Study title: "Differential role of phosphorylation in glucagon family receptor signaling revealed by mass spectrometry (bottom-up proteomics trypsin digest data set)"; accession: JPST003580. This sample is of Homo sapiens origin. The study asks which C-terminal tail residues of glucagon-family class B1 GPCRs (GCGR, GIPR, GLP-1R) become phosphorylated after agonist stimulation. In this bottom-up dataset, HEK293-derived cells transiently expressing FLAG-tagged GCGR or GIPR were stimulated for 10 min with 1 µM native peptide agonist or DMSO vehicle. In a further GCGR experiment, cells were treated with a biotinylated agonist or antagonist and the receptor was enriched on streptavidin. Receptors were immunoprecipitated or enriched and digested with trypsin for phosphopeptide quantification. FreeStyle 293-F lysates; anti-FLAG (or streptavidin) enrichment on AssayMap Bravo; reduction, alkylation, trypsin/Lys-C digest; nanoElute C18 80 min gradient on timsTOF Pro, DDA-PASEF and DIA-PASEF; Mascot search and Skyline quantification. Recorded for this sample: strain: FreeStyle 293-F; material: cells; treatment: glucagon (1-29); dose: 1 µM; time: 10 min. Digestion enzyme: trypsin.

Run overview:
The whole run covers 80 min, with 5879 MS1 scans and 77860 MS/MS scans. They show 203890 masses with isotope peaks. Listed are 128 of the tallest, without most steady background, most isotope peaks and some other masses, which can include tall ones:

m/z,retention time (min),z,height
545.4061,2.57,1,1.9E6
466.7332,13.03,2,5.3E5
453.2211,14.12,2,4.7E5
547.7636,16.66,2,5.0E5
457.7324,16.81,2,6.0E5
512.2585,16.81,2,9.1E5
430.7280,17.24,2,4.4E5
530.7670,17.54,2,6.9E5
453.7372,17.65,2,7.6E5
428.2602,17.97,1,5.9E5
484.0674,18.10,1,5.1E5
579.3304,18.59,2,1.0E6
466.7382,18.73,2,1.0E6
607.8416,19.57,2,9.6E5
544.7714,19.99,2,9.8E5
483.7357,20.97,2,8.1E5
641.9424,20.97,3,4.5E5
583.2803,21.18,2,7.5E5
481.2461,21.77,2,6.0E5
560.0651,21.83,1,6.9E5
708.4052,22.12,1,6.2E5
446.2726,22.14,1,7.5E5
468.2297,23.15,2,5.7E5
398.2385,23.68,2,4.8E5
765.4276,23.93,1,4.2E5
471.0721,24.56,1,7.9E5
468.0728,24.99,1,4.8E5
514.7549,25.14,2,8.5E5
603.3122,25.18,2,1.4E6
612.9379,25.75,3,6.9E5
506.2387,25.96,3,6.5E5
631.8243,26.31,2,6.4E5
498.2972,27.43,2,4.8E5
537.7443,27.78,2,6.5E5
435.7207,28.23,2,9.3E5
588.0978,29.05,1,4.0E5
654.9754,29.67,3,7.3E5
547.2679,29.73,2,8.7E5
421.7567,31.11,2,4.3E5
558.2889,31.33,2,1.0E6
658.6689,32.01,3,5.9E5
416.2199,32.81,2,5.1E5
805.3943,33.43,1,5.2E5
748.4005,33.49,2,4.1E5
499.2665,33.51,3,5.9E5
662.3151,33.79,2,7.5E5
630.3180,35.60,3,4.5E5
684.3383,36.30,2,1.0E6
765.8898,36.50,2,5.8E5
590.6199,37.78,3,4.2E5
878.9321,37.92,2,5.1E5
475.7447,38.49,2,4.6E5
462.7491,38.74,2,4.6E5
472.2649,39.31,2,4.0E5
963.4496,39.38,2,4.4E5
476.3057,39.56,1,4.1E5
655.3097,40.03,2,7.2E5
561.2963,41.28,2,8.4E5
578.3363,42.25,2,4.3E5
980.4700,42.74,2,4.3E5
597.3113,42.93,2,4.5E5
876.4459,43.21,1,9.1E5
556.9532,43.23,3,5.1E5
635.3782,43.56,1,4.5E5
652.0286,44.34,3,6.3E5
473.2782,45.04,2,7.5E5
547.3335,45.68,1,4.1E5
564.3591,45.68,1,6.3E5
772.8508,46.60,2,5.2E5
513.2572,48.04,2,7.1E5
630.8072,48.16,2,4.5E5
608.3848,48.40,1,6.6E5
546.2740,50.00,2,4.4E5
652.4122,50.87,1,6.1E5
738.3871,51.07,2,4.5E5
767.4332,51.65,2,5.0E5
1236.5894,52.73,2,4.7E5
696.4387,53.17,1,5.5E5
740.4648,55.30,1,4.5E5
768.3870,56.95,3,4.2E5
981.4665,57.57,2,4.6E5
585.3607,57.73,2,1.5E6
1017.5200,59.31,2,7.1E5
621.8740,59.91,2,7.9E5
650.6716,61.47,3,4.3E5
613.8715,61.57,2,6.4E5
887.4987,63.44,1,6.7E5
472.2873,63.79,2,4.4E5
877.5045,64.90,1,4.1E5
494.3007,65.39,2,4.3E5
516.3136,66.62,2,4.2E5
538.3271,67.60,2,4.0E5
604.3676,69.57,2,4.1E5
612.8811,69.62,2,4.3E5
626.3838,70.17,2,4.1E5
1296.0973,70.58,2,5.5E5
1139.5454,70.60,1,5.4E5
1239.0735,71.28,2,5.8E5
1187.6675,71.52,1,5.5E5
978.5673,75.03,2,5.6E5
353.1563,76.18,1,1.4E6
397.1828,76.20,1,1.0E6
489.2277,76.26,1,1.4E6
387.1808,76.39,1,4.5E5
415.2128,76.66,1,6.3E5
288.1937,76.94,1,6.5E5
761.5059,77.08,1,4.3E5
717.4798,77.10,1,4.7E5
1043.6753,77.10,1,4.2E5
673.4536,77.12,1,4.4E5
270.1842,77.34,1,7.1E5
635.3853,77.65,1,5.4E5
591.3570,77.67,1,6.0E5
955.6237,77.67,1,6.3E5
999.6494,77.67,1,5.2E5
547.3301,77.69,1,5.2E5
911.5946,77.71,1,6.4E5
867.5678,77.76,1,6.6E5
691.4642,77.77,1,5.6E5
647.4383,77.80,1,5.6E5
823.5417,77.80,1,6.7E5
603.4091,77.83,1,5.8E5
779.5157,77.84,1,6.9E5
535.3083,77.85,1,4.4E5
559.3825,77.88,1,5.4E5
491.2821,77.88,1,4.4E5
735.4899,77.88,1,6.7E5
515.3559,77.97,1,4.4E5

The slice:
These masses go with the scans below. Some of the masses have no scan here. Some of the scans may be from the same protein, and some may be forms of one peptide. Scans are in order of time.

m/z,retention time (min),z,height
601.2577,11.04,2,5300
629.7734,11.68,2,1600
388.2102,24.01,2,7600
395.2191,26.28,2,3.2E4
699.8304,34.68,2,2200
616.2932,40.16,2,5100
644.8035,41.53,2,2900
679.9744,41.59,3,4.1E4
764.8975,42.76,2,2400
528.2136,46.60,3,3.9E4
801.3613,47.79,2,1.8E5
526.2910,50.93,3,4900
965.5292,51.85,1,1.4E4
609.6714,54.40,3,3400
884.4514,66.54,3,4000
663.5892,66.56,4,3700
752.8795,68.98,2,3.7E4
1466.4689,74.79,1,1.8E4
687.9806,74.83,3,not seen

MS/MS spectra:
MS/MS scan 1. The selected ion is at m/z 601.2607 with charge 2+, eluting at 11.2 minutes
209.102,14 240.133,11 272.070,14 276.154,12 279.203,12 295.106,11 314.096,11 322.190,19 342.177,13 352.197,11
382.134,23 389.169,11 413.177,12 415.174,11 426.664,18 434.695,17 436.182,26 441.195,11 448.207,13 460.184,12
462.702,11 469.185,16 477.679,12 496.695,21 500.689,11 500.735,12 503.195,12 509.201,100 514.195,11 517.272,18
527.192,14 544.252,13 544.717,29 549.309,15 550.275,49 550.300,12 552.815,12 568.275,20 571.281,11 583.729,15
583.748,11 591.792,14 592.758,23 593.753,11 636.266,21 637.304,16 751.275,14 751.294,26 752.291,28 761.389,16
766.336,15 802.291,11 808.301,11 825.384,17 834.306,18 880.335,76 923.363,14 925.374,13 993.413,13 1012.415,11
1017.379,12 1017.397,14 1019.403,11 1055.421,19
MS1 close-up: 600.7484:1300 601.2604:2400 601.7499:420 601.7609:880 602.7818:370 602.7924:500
Fragment ions:
| m/z | ion |
|---|---|
| 276.154 | y2 |
| 322.190 | b3 |
| 382.134 | int(HED) |
| 436.182 | y3 |
| 500.689 | y8-NH3^2 |
| 509.201 | y8^2 |
| 544.717 | y9^2 |
| 592.758 | precursor-NH3^2 |
| 636.266 | y5 |
| 637.304 | b6 |
| 751.294 | y6 |
| 766.336 | b7 |
| 880.335 | y7 |
| 1017.397 | y8 |
| 1055.421 | b9 |
Call: LAHEDAEC(+57.02)EK 0.99
Source protein: ATP-binding cassette sub-family F member 2 (ABCF2, Q9UG63)

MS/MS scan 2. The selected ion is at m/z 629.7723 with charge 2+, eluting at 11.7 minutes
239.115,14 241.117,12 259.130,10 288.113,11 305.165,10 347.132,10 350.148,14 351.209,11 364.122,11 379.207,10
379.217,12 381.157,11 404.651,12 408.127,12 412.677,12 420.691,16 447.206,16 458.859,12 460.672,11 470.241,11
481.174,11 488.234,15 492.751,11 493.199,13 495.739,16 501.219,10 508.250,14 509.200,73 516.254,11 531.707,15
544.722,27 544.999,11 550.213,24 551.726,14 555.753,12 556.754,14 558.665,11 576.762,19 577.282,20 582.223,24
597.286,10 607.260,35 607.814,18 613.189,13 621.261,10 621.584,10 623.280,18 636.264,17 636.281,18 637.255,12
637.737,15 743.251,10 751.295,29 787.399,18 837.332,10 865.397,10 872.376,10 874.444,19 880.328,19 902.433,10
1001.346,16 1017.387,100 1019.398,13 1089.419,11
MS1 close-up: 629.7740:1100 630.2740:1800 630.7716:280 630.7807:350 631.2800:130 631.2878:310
Against scan 1, this peptide measures about 57.02 Da heavier. Shared peaks include scan 1's y5, y6, y7, y8, y8^2 and y9^2. Moved by the same mass: scan 1's b3 to 379.207.
Fragment ions:
| m/z | ion |
|---|---|
| 259.130 | y2-NH3 |
| 351.209 | a3 |
| 379.207 | b3 |
| 508.250 | b4 |
| 509.200 | y8^2 |
| 544.722 | y9^2 |
| 621.261 | precursor-NH3^2 |
| 623.280 | b5 |
| 636.264 | y5 |
| 751.295 | y6 |
| 880.328 | y7 |
| 1017.387 | y8 |
Call: (+57.02)-LAHEDAEC(+57.02)EK 0.85
Source protein: ATP-binding cassette sub-family F member 2 (ABCF2, Q9UG63)

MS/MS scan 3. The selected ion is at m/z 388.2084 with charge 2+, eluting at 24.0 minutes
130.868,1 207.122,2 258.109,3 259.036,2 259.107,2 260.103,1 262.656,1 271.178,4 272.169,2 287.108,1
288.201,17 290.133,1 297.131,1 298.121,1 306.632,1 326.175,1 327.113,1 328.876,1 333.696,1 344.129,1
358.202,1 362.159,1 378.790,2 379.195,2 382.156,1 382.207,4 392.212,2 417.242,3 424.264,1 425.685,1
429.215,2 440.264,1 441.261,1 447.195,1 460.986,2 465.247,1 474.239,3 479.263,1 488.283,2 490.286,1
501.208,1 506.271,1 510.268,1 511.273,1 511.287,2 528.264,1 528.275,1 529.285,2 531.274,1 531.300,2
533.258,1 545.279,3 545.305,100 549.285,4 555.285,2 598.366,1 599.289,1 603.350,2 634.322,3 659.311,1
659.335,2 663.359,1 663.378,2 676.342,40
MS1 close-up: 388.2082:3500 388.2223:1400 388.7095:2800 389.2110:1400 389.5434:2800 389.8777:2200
Fragment ions:
| m/z | ion |
|---|---|
| 258.109 | int(GAE) |
| 260.103 | int(MGA) |
| 271.178 | y2-NH3 |
| 288.201 | y2 |
| 417.242 | y3 |
| 488.283 | y4 |
| 528.275 | y5-NH3 |
| 545.305 | y5 |
| 659.311 | y6-NH3 |
| 676.342 | y6 |
Call: VMGAELR 0.50; or VMGAEIR 0.50
Source protein: Myosin light polypeptide 6 (MYL6, P60660) (or a close relative)

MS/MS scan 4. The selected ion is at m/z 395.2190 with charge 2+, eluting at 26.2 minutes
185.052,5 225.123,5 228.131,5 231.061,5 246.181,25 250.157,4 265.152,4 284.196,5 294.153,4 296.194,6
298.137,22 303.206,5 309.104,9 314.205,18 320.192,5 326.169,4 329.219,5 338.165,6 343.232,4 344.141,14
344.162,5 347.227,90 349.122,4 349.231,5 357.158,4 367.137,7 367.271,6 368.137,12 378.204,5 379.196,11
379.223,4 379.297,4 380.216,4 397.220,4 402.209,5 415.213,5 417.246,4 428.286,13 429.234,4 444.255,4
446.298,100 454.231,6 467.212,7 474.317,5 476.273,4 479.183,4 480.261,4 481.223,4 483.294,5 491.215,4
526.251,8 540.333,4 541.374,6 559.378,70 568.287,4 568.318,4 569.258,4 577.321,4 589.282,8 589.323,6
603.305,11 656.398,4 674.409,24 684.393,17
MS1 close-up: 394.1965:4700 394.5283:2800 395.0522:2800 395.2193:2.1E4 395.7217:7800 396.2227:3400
Fragment ions:
| m/z | ion |
|---|---|
| 231.061 | b2 |
| 246.181 | y2 |
| 296.194 | int(LVT-H2O) |
| 314.205 | int(LVT) |
| 329.219 | y3-H2O |
| 344.141 | b3 |
| 347.227 | y3 |
| 428.286 | y4-H2O |
| 429.234 | int(DLVT) |
| 446.298 | y4 |
| 526.251 | b5-H2O |
| 541.374 | y5-H2O |
| 559.378 | y5 |
| 656.398 | y6-H2O |
| 674.409 | y6 |
Call: DDLVTVK 0.95
Source protein: Dihydrolipoyllysine-residue succinyltransferase component of 2-oxoglutarate dehydrogenase complex, mitochondrial (DLST, P36957)

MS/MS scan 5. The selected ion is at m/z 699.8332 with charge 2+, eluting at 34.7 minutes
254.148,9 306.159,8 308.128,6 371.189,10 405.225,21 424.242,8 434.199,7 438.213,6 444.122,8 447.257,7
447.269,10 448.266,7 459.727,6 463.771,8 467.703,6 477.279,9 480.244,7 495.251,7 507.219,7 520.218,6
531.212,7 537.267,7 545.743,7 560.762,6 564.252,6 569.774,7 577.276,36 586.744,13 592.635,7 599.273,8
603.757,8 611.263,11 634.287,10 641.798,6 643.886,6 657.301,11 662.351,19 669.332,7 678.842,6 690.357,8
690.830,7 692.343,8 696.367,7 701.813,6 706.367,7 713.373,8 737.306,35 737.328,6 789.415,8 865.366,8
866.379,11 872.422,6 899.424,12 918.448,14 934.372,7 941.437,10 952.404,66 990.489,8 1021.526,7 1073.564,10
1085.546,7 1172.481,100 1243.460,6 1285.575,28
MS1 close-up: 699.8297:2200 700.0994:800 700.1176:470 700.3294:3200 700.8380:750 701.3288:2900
Fragment ions: none made
Call: no reliable match

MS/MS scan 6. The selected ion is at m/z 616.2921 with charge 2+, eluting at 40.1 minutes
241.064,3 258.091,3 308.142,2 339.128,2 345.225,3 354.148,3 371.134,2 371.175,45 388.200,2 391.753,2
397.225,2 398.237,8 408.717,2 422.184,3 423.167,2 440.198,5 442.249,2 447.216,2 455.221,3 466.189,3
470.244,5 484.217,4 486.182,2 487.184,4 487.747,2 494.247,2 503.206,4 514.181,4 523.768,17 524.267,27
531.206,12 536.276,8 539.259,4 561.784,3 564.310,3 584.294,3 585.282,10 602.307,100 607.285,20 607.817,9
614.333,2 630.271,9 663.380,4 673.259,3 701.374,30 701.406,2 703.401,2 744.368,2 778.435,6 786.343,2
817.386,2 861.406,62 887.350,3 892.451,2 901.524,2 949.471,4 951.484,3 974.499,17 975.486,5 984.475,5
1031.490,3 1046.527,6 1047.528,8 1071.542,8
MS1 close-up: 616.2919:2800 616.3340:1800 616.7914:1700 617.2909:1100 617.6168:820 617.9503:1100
Fragment ions:
| m/z | ion |
|---|---|
| 258.091 | b2 |
| 345.225 | y3 |
| 371.175 | b3 |
| 470.244 | int(PIC(+57.02)V) |
| 487.747 | y8^2 |
| 503.206 | a4 |
| 531.206 | b4 |
| 536.276 | y9^2 |
| 585.282 | y5-NH3 |
| 602.307 | y5 |
| 607.285 | precursor-H2O^2 |
| 630.271 | b5 |
| 701.374 | y6 |
| 861.406 | y7 |
| 887.350 | b7 |
| 974.499 | y8 |
| 1071.542 | y9 |
Call: C(+57.02)PIC(+57.02)VPC(+57.02)GLR 0.99
Source protein: Exportin-5 (XPO5, Q9HAV4)

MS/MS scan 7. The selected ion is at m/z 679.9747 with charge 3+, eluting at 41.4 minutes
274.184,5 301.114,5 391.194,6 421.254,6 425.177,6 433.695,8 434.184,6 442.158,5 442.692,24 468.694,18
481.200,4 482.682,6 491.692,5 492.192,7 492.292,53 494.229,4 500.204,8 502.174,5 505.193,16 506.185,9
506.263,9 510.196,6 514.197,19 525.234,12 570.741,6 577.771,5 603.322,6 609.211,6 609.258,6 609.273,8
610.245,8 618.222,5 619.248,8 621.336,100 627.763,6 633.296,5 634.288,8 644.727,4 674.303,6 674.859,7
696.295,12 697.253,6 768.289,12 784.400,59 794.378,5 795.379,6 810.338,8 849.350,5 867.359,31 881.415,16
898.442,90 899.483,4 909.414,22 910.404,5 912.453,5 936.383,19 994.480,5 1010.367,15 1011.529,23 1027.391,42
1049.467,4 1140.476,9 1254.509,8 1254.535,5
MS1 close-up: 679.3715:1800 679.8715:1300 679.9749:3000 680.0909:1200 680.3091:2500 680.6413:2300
Fragment ions:
| m/z | ion |
|---|---|
| 274.184 | y2 |
| 421.254 | y3 |
| 425.177 | b9-H2O^2 |
| 434.184 | b9^2 |
| 492.292 | y4 |
| 494.229 | b5 |
| 505.193 | b10-H2O^2 |
| 506.263 | y8^2 |
| 514.197 | b10^2 |
| 570.741 | b11^2 |
| 577.771 | y9-NH3^2 |
| 603.322 | y5-H2O |
| 609.258 | b6 |
| 619.248 | b12-NH3^2 |
| 621.336 | y5 |
| 627.763 | b12^2 |
| 674.303 | precursor-NH3^3 |
| 696.295 | b7 |
| 784.400 | y6 |
| 810.338 | b8 |
| 849.350 | b9-H2O |
| 867.359 | b9 |
| 881.415 | y7-NH3 |
| 898.442 | y7 |
| 1010.367 | b10-NH3 |
| 1011.529 | y8 |
| 1027.391 | b10 |
| 1140.476 | b11 |
| 1254.509 | b12 |
Call: VAGHEDSNGC(+57.02)INYEAFVR 0.99
Source protein: Myosin light polypeptide 6 (MYL6, P60660)

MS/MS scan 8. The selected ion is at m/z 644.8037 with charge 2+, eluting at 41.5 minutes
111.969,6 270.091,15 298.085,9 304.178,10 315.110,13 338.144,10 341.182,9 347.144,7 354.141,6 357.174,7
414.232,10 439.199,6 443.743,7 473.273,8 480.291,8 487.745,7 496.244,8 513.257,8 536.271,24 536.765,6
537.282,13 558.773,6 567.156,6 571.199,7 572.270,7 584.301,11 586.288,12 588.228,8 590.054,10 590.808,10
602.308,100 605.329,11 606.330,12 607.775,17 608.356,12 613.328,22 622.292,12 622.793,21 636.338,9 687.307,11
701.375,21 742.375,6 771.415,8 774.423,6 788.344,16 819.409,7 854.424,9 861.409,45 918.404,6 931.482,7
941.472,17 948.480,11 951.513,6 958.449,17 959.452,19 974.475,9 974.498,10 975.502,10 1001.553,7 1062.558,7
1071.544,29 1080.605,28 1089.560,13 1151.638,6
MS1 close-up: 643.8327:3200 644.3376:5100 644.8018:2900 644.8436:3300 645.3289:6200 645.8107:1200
Relative to scan 6, the neutral mass is about 57.02 Da heavier. The peaks in common include that scan's y5, y6, y7, y8, y8^2, y9 and y9^2. Shifted by that mass: that scan's b2 to 315.110, b4 to 588.228, b5 to 687.307.
Fragment ions:
| m/z | ion |
|---|---|
| 315.110 | b2 |
| 487.745 | y8^2 |
| 536.271 | y9^2 |
| 588.228 | b4 |
| 602.308 | y5 |
| 687.307 | b5 |
| 701.375 | y6 |
| 861.409 | y7 |
| 974.498 | y8 |
| 975.502 | y8+i |
| 1071.544 | y9 |
Call: (+57.02)-C(+57.02)PIC(+57.02)VPC(+57.02)GLR 0.90
Source protein: Exportin-5 (XPO5, Q9HAV4)

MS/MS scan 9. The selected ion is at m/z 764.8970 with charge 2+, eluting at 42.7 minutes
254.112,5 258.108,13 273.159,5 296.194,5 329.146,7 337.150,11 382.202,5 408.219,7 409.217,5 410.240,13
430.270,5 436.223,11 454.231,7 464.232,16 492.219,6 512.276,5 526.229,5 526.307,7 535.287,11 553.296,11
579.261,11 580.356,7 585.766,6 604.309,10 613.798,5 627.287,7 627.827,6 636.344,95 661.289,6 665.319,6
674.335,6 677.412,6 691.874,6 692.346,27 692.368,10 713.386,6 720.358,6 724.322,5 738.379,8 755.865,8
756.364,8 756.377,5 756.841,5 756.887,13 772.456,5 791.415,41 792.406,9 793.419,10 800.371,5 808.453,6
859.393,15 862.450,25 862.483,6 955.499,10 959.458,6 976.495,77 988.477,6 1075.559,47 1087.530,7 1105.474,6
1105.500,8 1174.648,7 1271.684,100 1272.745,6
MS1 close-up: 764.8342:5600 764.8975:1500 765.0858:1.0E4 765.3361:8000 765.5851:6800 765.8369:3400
Fragment ions:
| m/z | ion |
|---|---|
| 258.108 | b2 |
| 337.150 | b3-H2O |
| 410.240 | int(PVVN) |
| 436.223 | b4-H2O |
| 454.231 | b4 |
| 464.232 | y4 |
| 535.287 | b5-H2O |
| 553.296 | b5 |
| 579.261 | y5 |
| 627.827 | y12-NH3^2 |
| 636.344 | y12^2 |
| 674.335 | y6-H2O |
| 692.346 | y6 |
| 720.358 | b7-H2O |
| 738.379 | b7 |
| 756.377 | precursor-NH3^2 |
| 791.415 | y7 |
| 862.450 | y8 |
| 959.458 | y9-NH3 |
| 976.495 | y9 |
| 1075.559 | y10 |
| 1271.684 | y12 |
Call: EQPVVNAVIDDTTK 0.99
Source protein: Dihydrolipoyllysine-residue succinyltransferase component of 2-oxoglutarate dehydrogenase complex, mitochondrial (DLST, P36957)

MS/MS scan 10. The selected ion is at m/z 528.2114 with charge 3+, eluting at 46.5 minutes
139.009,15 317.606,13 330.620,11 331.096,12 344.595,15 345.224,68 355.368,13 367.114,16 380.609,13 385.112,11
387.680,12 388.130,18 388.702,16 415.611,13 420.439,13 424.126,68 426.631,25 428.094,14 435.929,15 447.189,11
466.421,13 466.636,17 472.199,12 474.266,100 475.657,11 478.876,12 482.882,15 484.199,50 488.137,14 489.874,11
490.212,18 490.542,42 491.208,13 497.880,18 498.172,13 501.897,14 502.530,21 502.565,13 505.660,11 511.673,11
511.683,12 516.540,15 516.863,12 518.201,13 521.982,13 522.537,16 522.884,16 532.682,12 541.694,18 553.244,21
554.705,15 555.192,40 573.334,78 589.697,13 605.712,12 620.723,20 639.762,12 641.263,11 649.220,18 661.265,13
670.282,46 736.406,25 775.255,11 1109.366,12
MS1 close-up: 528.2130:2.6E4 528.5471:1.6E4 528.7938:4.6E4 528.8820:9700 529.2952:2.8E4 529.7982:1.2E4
Fragment ions:
| m/z | ion |
|---|---|
| 345.224 | y3 |
| 447.189 | y11^3 |
| 474.266 | y4 |
| 489.874 | y12^3 |
| 490.212 | y12^3+i |
| 522.537 | precursor-NH3^3 |
| 573.334 | y5 |
| 661.265 | y11-H2O^2 |
| 670.282 | y11^2 |
| 736.406 | y6 |
| 1109.366 | b9 |
Call: DQGTYEDYVEGLR, carrying a calcium ion in place of two protons (+37.947 Da) at an undetermined site 0.40
Source protein: Myosin light polypeptide 6 (MYL6, P60660), if the peptide is right

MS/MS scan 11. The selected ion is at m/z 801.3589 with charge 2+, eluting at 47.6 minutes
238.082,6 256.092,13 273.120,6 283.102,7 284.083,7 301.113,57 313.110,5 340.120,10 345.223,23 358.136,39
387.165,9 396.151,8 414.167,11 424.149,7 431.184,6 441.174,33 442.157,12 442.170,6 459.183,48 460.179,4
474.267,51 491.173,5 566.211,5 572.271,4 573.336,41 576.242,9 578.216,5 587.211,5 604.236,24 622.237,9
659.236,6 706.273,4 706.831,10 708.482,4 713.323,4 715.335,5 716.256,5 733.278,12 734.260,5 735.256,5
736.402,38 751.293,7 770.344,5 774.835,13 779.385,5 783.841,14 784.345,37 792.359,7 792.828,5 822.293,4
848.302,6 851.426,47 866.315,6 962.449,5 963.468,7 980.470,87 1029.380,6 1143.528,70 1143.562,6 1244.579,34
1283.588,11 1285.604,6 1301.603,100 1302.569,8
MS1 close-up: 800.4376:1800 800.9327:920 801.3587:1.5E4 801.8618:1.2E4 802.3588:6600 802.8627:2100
Fragment ions:
| m/z | ion |
|---|---|
| 273.120 | a2 |
| 283.102 | b2-H2O |
| 301.113 | b2 |
| 345.223 | y3 |
| 358.136 | b3 |
| 441.174 | b4-H2O |
| 442.157 | b4-NH3 |
| 459.183 | b4 |
| 474.267 | y4 |
| 572.271 | y9^2 |
| 573.336 | y5 |
| 604.236 | b5-H2O |
| 715.335 | y12^2 |
| 733.278 | b6-H2O |
| 734.260 | b6-NH3 |
| 736.402 | y6 |
| 751.293 | b6 |
| 792.359 | precursor-H2O^2 |
| 848.302 | b7-H2O |
| 851.426 | y7 |
| 866.315 | b7 |
| 962.449 | y8-H2O |
| 980.470 | y8 |
| 1029.380 | b8 |
| 1143.528 | y9 |
| 1244.579 | y10 |
| 1283.588 | y11-H2O |
| 1301.603 | y11 |
Call: (+57.02)-DQGTYEDYVEGLR 0.85
Source protein: Myosin light polypeptide 6 (MYL6, P60660)

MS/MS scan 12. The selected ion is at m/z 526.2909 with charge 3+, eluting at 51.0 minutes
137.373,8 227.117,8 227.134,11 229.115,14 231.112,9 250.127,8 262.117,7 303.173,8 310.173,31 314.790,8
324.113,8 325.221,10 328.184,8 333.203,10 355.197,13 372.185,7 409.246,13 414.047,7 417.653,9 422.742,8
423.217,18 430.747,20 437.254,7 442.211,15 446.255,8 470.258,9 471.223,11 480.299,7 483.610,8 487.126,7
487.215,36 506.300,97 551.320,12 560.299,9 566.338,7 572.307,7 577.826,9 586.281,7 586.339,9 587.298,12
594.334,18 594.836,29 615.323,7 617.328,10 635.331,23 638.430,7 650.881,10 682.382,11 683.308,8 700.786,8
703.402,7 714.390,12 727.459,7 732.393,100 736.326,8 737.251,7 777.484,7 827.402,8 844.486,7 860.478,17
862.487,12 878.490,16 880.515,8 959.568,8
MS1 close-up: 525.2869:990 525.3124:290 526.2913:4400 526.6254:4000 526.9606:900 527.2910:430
Fragment ions:
| m/z | ion |
|---|---|
| 310.173 | y2 |
| 325.221 | int(VKP) |
| 328.184 | int(DLV) |
| 355.197 | int(KPE) |
| 372.185 | b3-H2O |
| 409.246 | y3 |
| 430.747 | y7^2 |
| 487.215 | b4-H2O |
| 506.300 | y4 |
| 594.334 | y10^2 |
| 617.328 | y5-H2O |
| 635.331 | y5 |
| 650.881 | y11^2 |
| 714.390 | y6-H2O |
| 732.393 | y6 |
| 860.478 | y7 |
| 959.568 | y8 |
Call: EFLDLVKPEPVYK 0.99
Source protein: Very-long-chain (3R)-3-hydroxyacyl-CoA dehydratase 3 (HACD3, Q9P035)

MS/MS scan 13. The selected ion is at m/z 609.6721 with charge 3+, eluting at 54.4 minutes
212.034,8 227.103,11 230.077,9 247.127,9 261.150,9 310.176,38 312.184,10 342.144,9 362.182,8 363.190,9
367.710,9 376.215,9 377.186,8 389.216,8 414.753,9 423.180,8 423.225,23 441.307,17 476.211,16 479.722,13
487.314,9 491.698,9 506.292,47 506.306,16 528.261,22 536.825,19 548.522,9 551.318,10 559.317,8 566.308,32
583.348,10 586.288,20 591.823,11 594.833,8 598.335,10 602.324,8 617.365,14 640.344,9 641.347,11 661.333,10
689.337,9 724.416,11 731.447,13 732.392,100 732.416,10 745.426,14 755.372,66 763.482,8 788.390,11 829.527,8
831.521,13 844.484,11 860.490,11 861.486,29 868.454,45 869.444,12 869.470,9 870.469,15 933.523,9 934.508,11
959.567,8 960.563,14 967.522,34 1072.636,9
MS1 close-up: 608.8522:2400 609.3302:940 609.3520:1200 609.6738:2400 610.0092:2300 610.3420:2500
Against scan 12, the neutral mass is about 250.14 Da heavier. Shared peaks include that scan's y2, y4, y6, y7 and y8.
Fragment ions:
| m/z | ion |
|---|---|
| 227.103 | int(PE) |
| 310.176 | y2 |
| 362.182 | b3-H2O |
| 423.225 | int(PEPV) |
| 506.292 | y4 |
| 536.825 | y9^2 |
| 586.288 | int(PEPVY) |
| 640.344 | b5 |
| 724.416 | y12^2 |
| 732.392 | y6 |
| 755.372 | b6 |
| 860.490 | y7 |
| 868.454 | b7 |
| 959.567 | y8 |
| 967.522 | b8 |
| 1072.636 | y9 |
Call: HLEFLDLVKPEPVYK 0.99
Source protein: Very-long-chain (3R)-3-hydroxyacyl-CoA dehydratase 3 (HACD3, Q9P035)

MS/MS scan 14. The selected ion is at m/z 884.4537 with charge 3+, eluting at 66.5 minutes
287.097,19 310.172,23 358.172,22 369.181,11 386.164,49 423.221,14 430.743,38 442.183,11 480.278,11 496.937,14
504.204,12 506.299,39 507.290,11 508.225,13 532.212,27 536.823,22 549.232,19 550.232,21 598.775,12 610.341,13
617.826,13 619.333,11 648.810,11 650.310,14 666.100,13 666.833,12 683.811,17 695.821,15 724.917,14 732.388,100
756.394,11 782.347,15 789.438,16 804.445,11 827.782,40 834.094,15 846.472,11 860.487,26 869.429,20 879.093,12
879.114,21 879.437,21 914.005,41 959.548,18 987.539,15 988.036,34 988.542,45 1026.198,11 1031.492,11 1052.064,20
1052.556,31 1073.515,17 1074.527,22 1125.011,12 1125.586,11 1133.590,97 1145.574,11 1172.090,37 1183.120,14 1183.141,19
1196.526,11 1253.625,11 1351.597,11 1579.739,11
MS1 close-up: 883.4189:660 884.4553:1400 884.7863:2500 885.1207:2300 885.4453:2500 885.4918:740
Compared with scan 13, this peptide measures about 824.34 Da heavier. Shared peaks include that scan's y2, y4, y6, y7, y8 and y9^2.
Fragment ions:
| m/z | ion |
|---|---|
| 287.097 | b3 |
| 310.172 | y2 |
| 358.172 | a4 |
| 386.164 | b4 |
| 423.221 | int(PEPV) |
| 430.743 | y7^2 |
| 480.278 | y8^2 |
| 506.299 | y4 |
| 532.212 | b5-NH3 |
| 536.823 | y9^2 |
| 549.232 | b5 |
| 732.388 | y6 |
| 860.487 | y7 |
| 914.005 | y15^2 |
| 959.548 | y8 |
| 987.539 | y16^2 |
| 988.036 | y16^2+i |
| 988.542 | y16^2+2i |
| 1052.064 | y17^2 |
| 1073.515 | b18^2 |
| 1133.590 | y18^2 |
| 1183.120 | y19^2 |
| 1351.597 | b11 |
Call: GDNVYEFHLEFLDLVKPEPVYK 0.99
Source protein: Very-long-chain (3R)-3-hydroxyacyl-CoA dehydratase 3 (HACD3, Q9P035)

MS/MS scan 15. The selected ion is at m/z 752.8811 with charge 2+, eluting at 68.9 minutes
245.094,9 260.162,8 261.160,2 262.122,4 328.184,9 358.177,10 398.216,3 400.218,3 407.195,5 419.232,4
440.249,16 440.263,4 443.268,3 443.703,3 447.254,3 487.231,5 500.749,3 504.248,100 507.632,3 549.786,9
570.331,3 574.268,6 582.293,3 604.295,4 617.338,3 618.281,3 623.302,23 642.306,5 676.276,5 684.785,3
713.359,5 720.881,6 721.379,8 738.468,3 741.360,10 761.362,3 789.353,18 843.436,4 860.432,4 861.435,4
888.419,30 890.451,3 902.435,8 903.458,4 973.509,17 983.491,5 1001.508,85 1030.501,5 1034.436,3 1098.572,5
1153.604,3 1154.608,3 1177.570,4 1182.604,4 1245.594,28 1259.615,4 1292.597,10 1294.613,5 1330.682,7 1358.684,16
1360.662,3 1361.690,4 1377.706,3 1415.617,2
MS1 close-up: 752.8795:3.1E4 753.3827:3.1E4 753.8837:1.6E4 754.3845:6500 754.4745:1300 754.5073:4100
Fragment ions:
| m/z | ion |
|---|---|
| 245.094 | int(PM(+15.99)) |
| 260.162 | y2 |
| 261.160 | int(FL) |
| 328.184 | b3 |
| 358.177 | int(LPM(+15.99)) |
| 398.216 | int(HFL) |
| 407.195 | y3 |
| 440.249 | y4-CH4SO |
| 504.248 | y4 |
| 549.786 | b9^2 |
| 604.295 | b5 |
| 617.338 | y5 |
| 623.302 | b10^2 |
| 713.359 | a6 |
| 720.881 | precursor-CH4SO^2 |
| 721.379 | precursor-CH4SO^2+i |
| 741.360 | b6 |
| 860.432 | a7 |
| 861.435 | a7+i |
| 888.419 | b7 |
| 973.509 | a8 |
| 983.491 | b8-H2O |
| 1001.508 | b8 |
| 1030.501 | y8 |
| 1098.572 | b9 |
| 1177.570 | y9 |
| 1245.594 | b10 |
| 1292.597 | y10 |
| 1330.682 | a11 |
| 1358.684 | b11 |
Call: VLDFEHFLPM(+15.99)LQ 0.99
Source protein: Myosin light polypeptide 6 (MYL6, P60660)

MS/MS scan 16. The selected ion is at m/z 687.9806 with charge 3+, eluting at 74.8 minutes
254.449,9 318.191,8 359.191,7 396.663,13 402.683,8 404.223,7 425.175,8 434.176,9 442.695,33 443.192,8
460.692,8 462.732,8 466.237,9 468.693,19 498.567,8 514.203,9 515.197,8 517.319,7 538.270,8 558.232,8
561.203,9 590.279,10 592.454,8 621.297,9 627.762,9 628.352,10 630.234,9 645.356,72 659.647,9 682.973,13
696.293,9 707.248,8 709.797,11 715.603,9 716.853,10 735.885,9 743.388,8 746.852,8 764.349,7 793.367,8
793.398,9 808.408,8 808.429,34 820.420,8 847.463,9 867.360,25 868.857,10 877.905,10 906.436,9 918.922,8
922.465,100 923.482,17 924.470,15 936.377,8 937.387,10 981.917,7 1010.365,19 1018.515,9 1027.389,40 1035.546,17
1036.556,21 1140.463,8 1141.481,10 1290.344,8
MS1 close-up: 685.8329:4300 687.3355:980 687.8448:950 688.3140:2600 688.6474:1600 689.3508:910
Fragment ions:
| m/z | ion |
|---|---|
| 396.663 | b8-H2O^2 |
| 425.175 | b9-H2O^2 |
| 434.176 | b9^2 |
| 514.203 | b10^2 |
| 627.762 | b12^2 |
| 645.356 | y5 |
| 696.293 | b7 |
| 808.429 | y6 |
| 867.360 | b9 |
| 922.465 | y7 |
| 1010.365 | b10-NH3 |
| 1018.515 | y8-NH3 |
| 1027.389 | b10 |
| 1035.546 | y8 |
| 1036.556 | y8+i |
| 1140.463 | b11 |
Call: VAGHEDSNGC(+57.02)INYEELVR 0.90
Source protein: a variant or close relative of Myosin light polypeptide 6 (MYL6, P60660)

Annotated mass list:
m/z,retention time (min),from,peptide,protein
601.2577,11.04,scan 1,LAHEDAEC(+57.02)EK,ABCF2
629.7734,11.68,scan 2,(+57.02)-LAHEDAEC(+57.02)EK,ABCF2
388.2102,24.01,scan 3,VMGAELR (I or L uncertain),MYL6 (or a close relative)
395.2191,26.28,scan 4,DDLVTVK,DLST
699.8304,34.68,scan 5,unassigned,-
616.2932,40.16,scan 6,C(+57.02)PIC(+57.02)VPC(+57.02)GLR,XPO5
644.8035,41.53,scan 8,(+57.02)-C(+57.02)PIC(+57.02)VPC(+57.02)GLR,XPO5
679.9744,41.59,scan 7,VAGHEDSNGC(+57.02)INYEAFVR,MYL6
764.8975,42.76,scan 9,EQPVVNAVIDDTTK,DLST
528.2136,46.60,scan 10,"DQGTYEDYVEGLR plus a calcium ion in place of two protons (+37.947 Da), site not determined (only a guess)","MYL6, if the peptide is right"
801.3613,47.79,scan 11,(+57.02)-DQGTYEDYVEGLR,MYL6
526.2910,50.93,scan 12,EFLDLVKPEPVYK,HACD3
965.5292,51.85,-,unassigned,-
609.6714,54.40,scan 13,HLEFLDLVKPEPVYK,HACD3
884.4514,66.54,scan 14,GDNVYEFHLEFLDLVKPEPVYK,HACD3
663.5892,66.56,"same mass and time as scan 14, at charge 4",GDNVYEFHLEFLDLVKPEPVYK,HACD3
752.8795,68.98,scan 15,VLDFEHFLPM(+15.99)LQ,MYL6
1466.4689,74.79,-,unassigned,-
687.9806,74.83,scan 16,VAGHEDSNGC(+57.02)INYEELVR,a variant or close relative of MYL6

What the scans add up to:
- Scans 3, 7, 11, 15 and 16: 5 peptides of Myosin light polypeptide 6 (MYL6, P60660) or of its close relatives. Scan 10 may belong here too.
- Scans 4 and 9: 2 peptides of Dihydrolipoyllysine-residue succinyltransferase component of 2-oxoglutarate dehydrogenase complex, mitochondrial (DLST, P36957). These scans cover residues 68-74 and 294-307 of its 453 residues.
- Scans 12, 13 and 14: 3 peptides of Very-long-chain (3R)-3-hydroxyacyl-CoA dehydratase 3 (HACD3, Q9P035). These scans cover residues 51-72 of its 362 residues.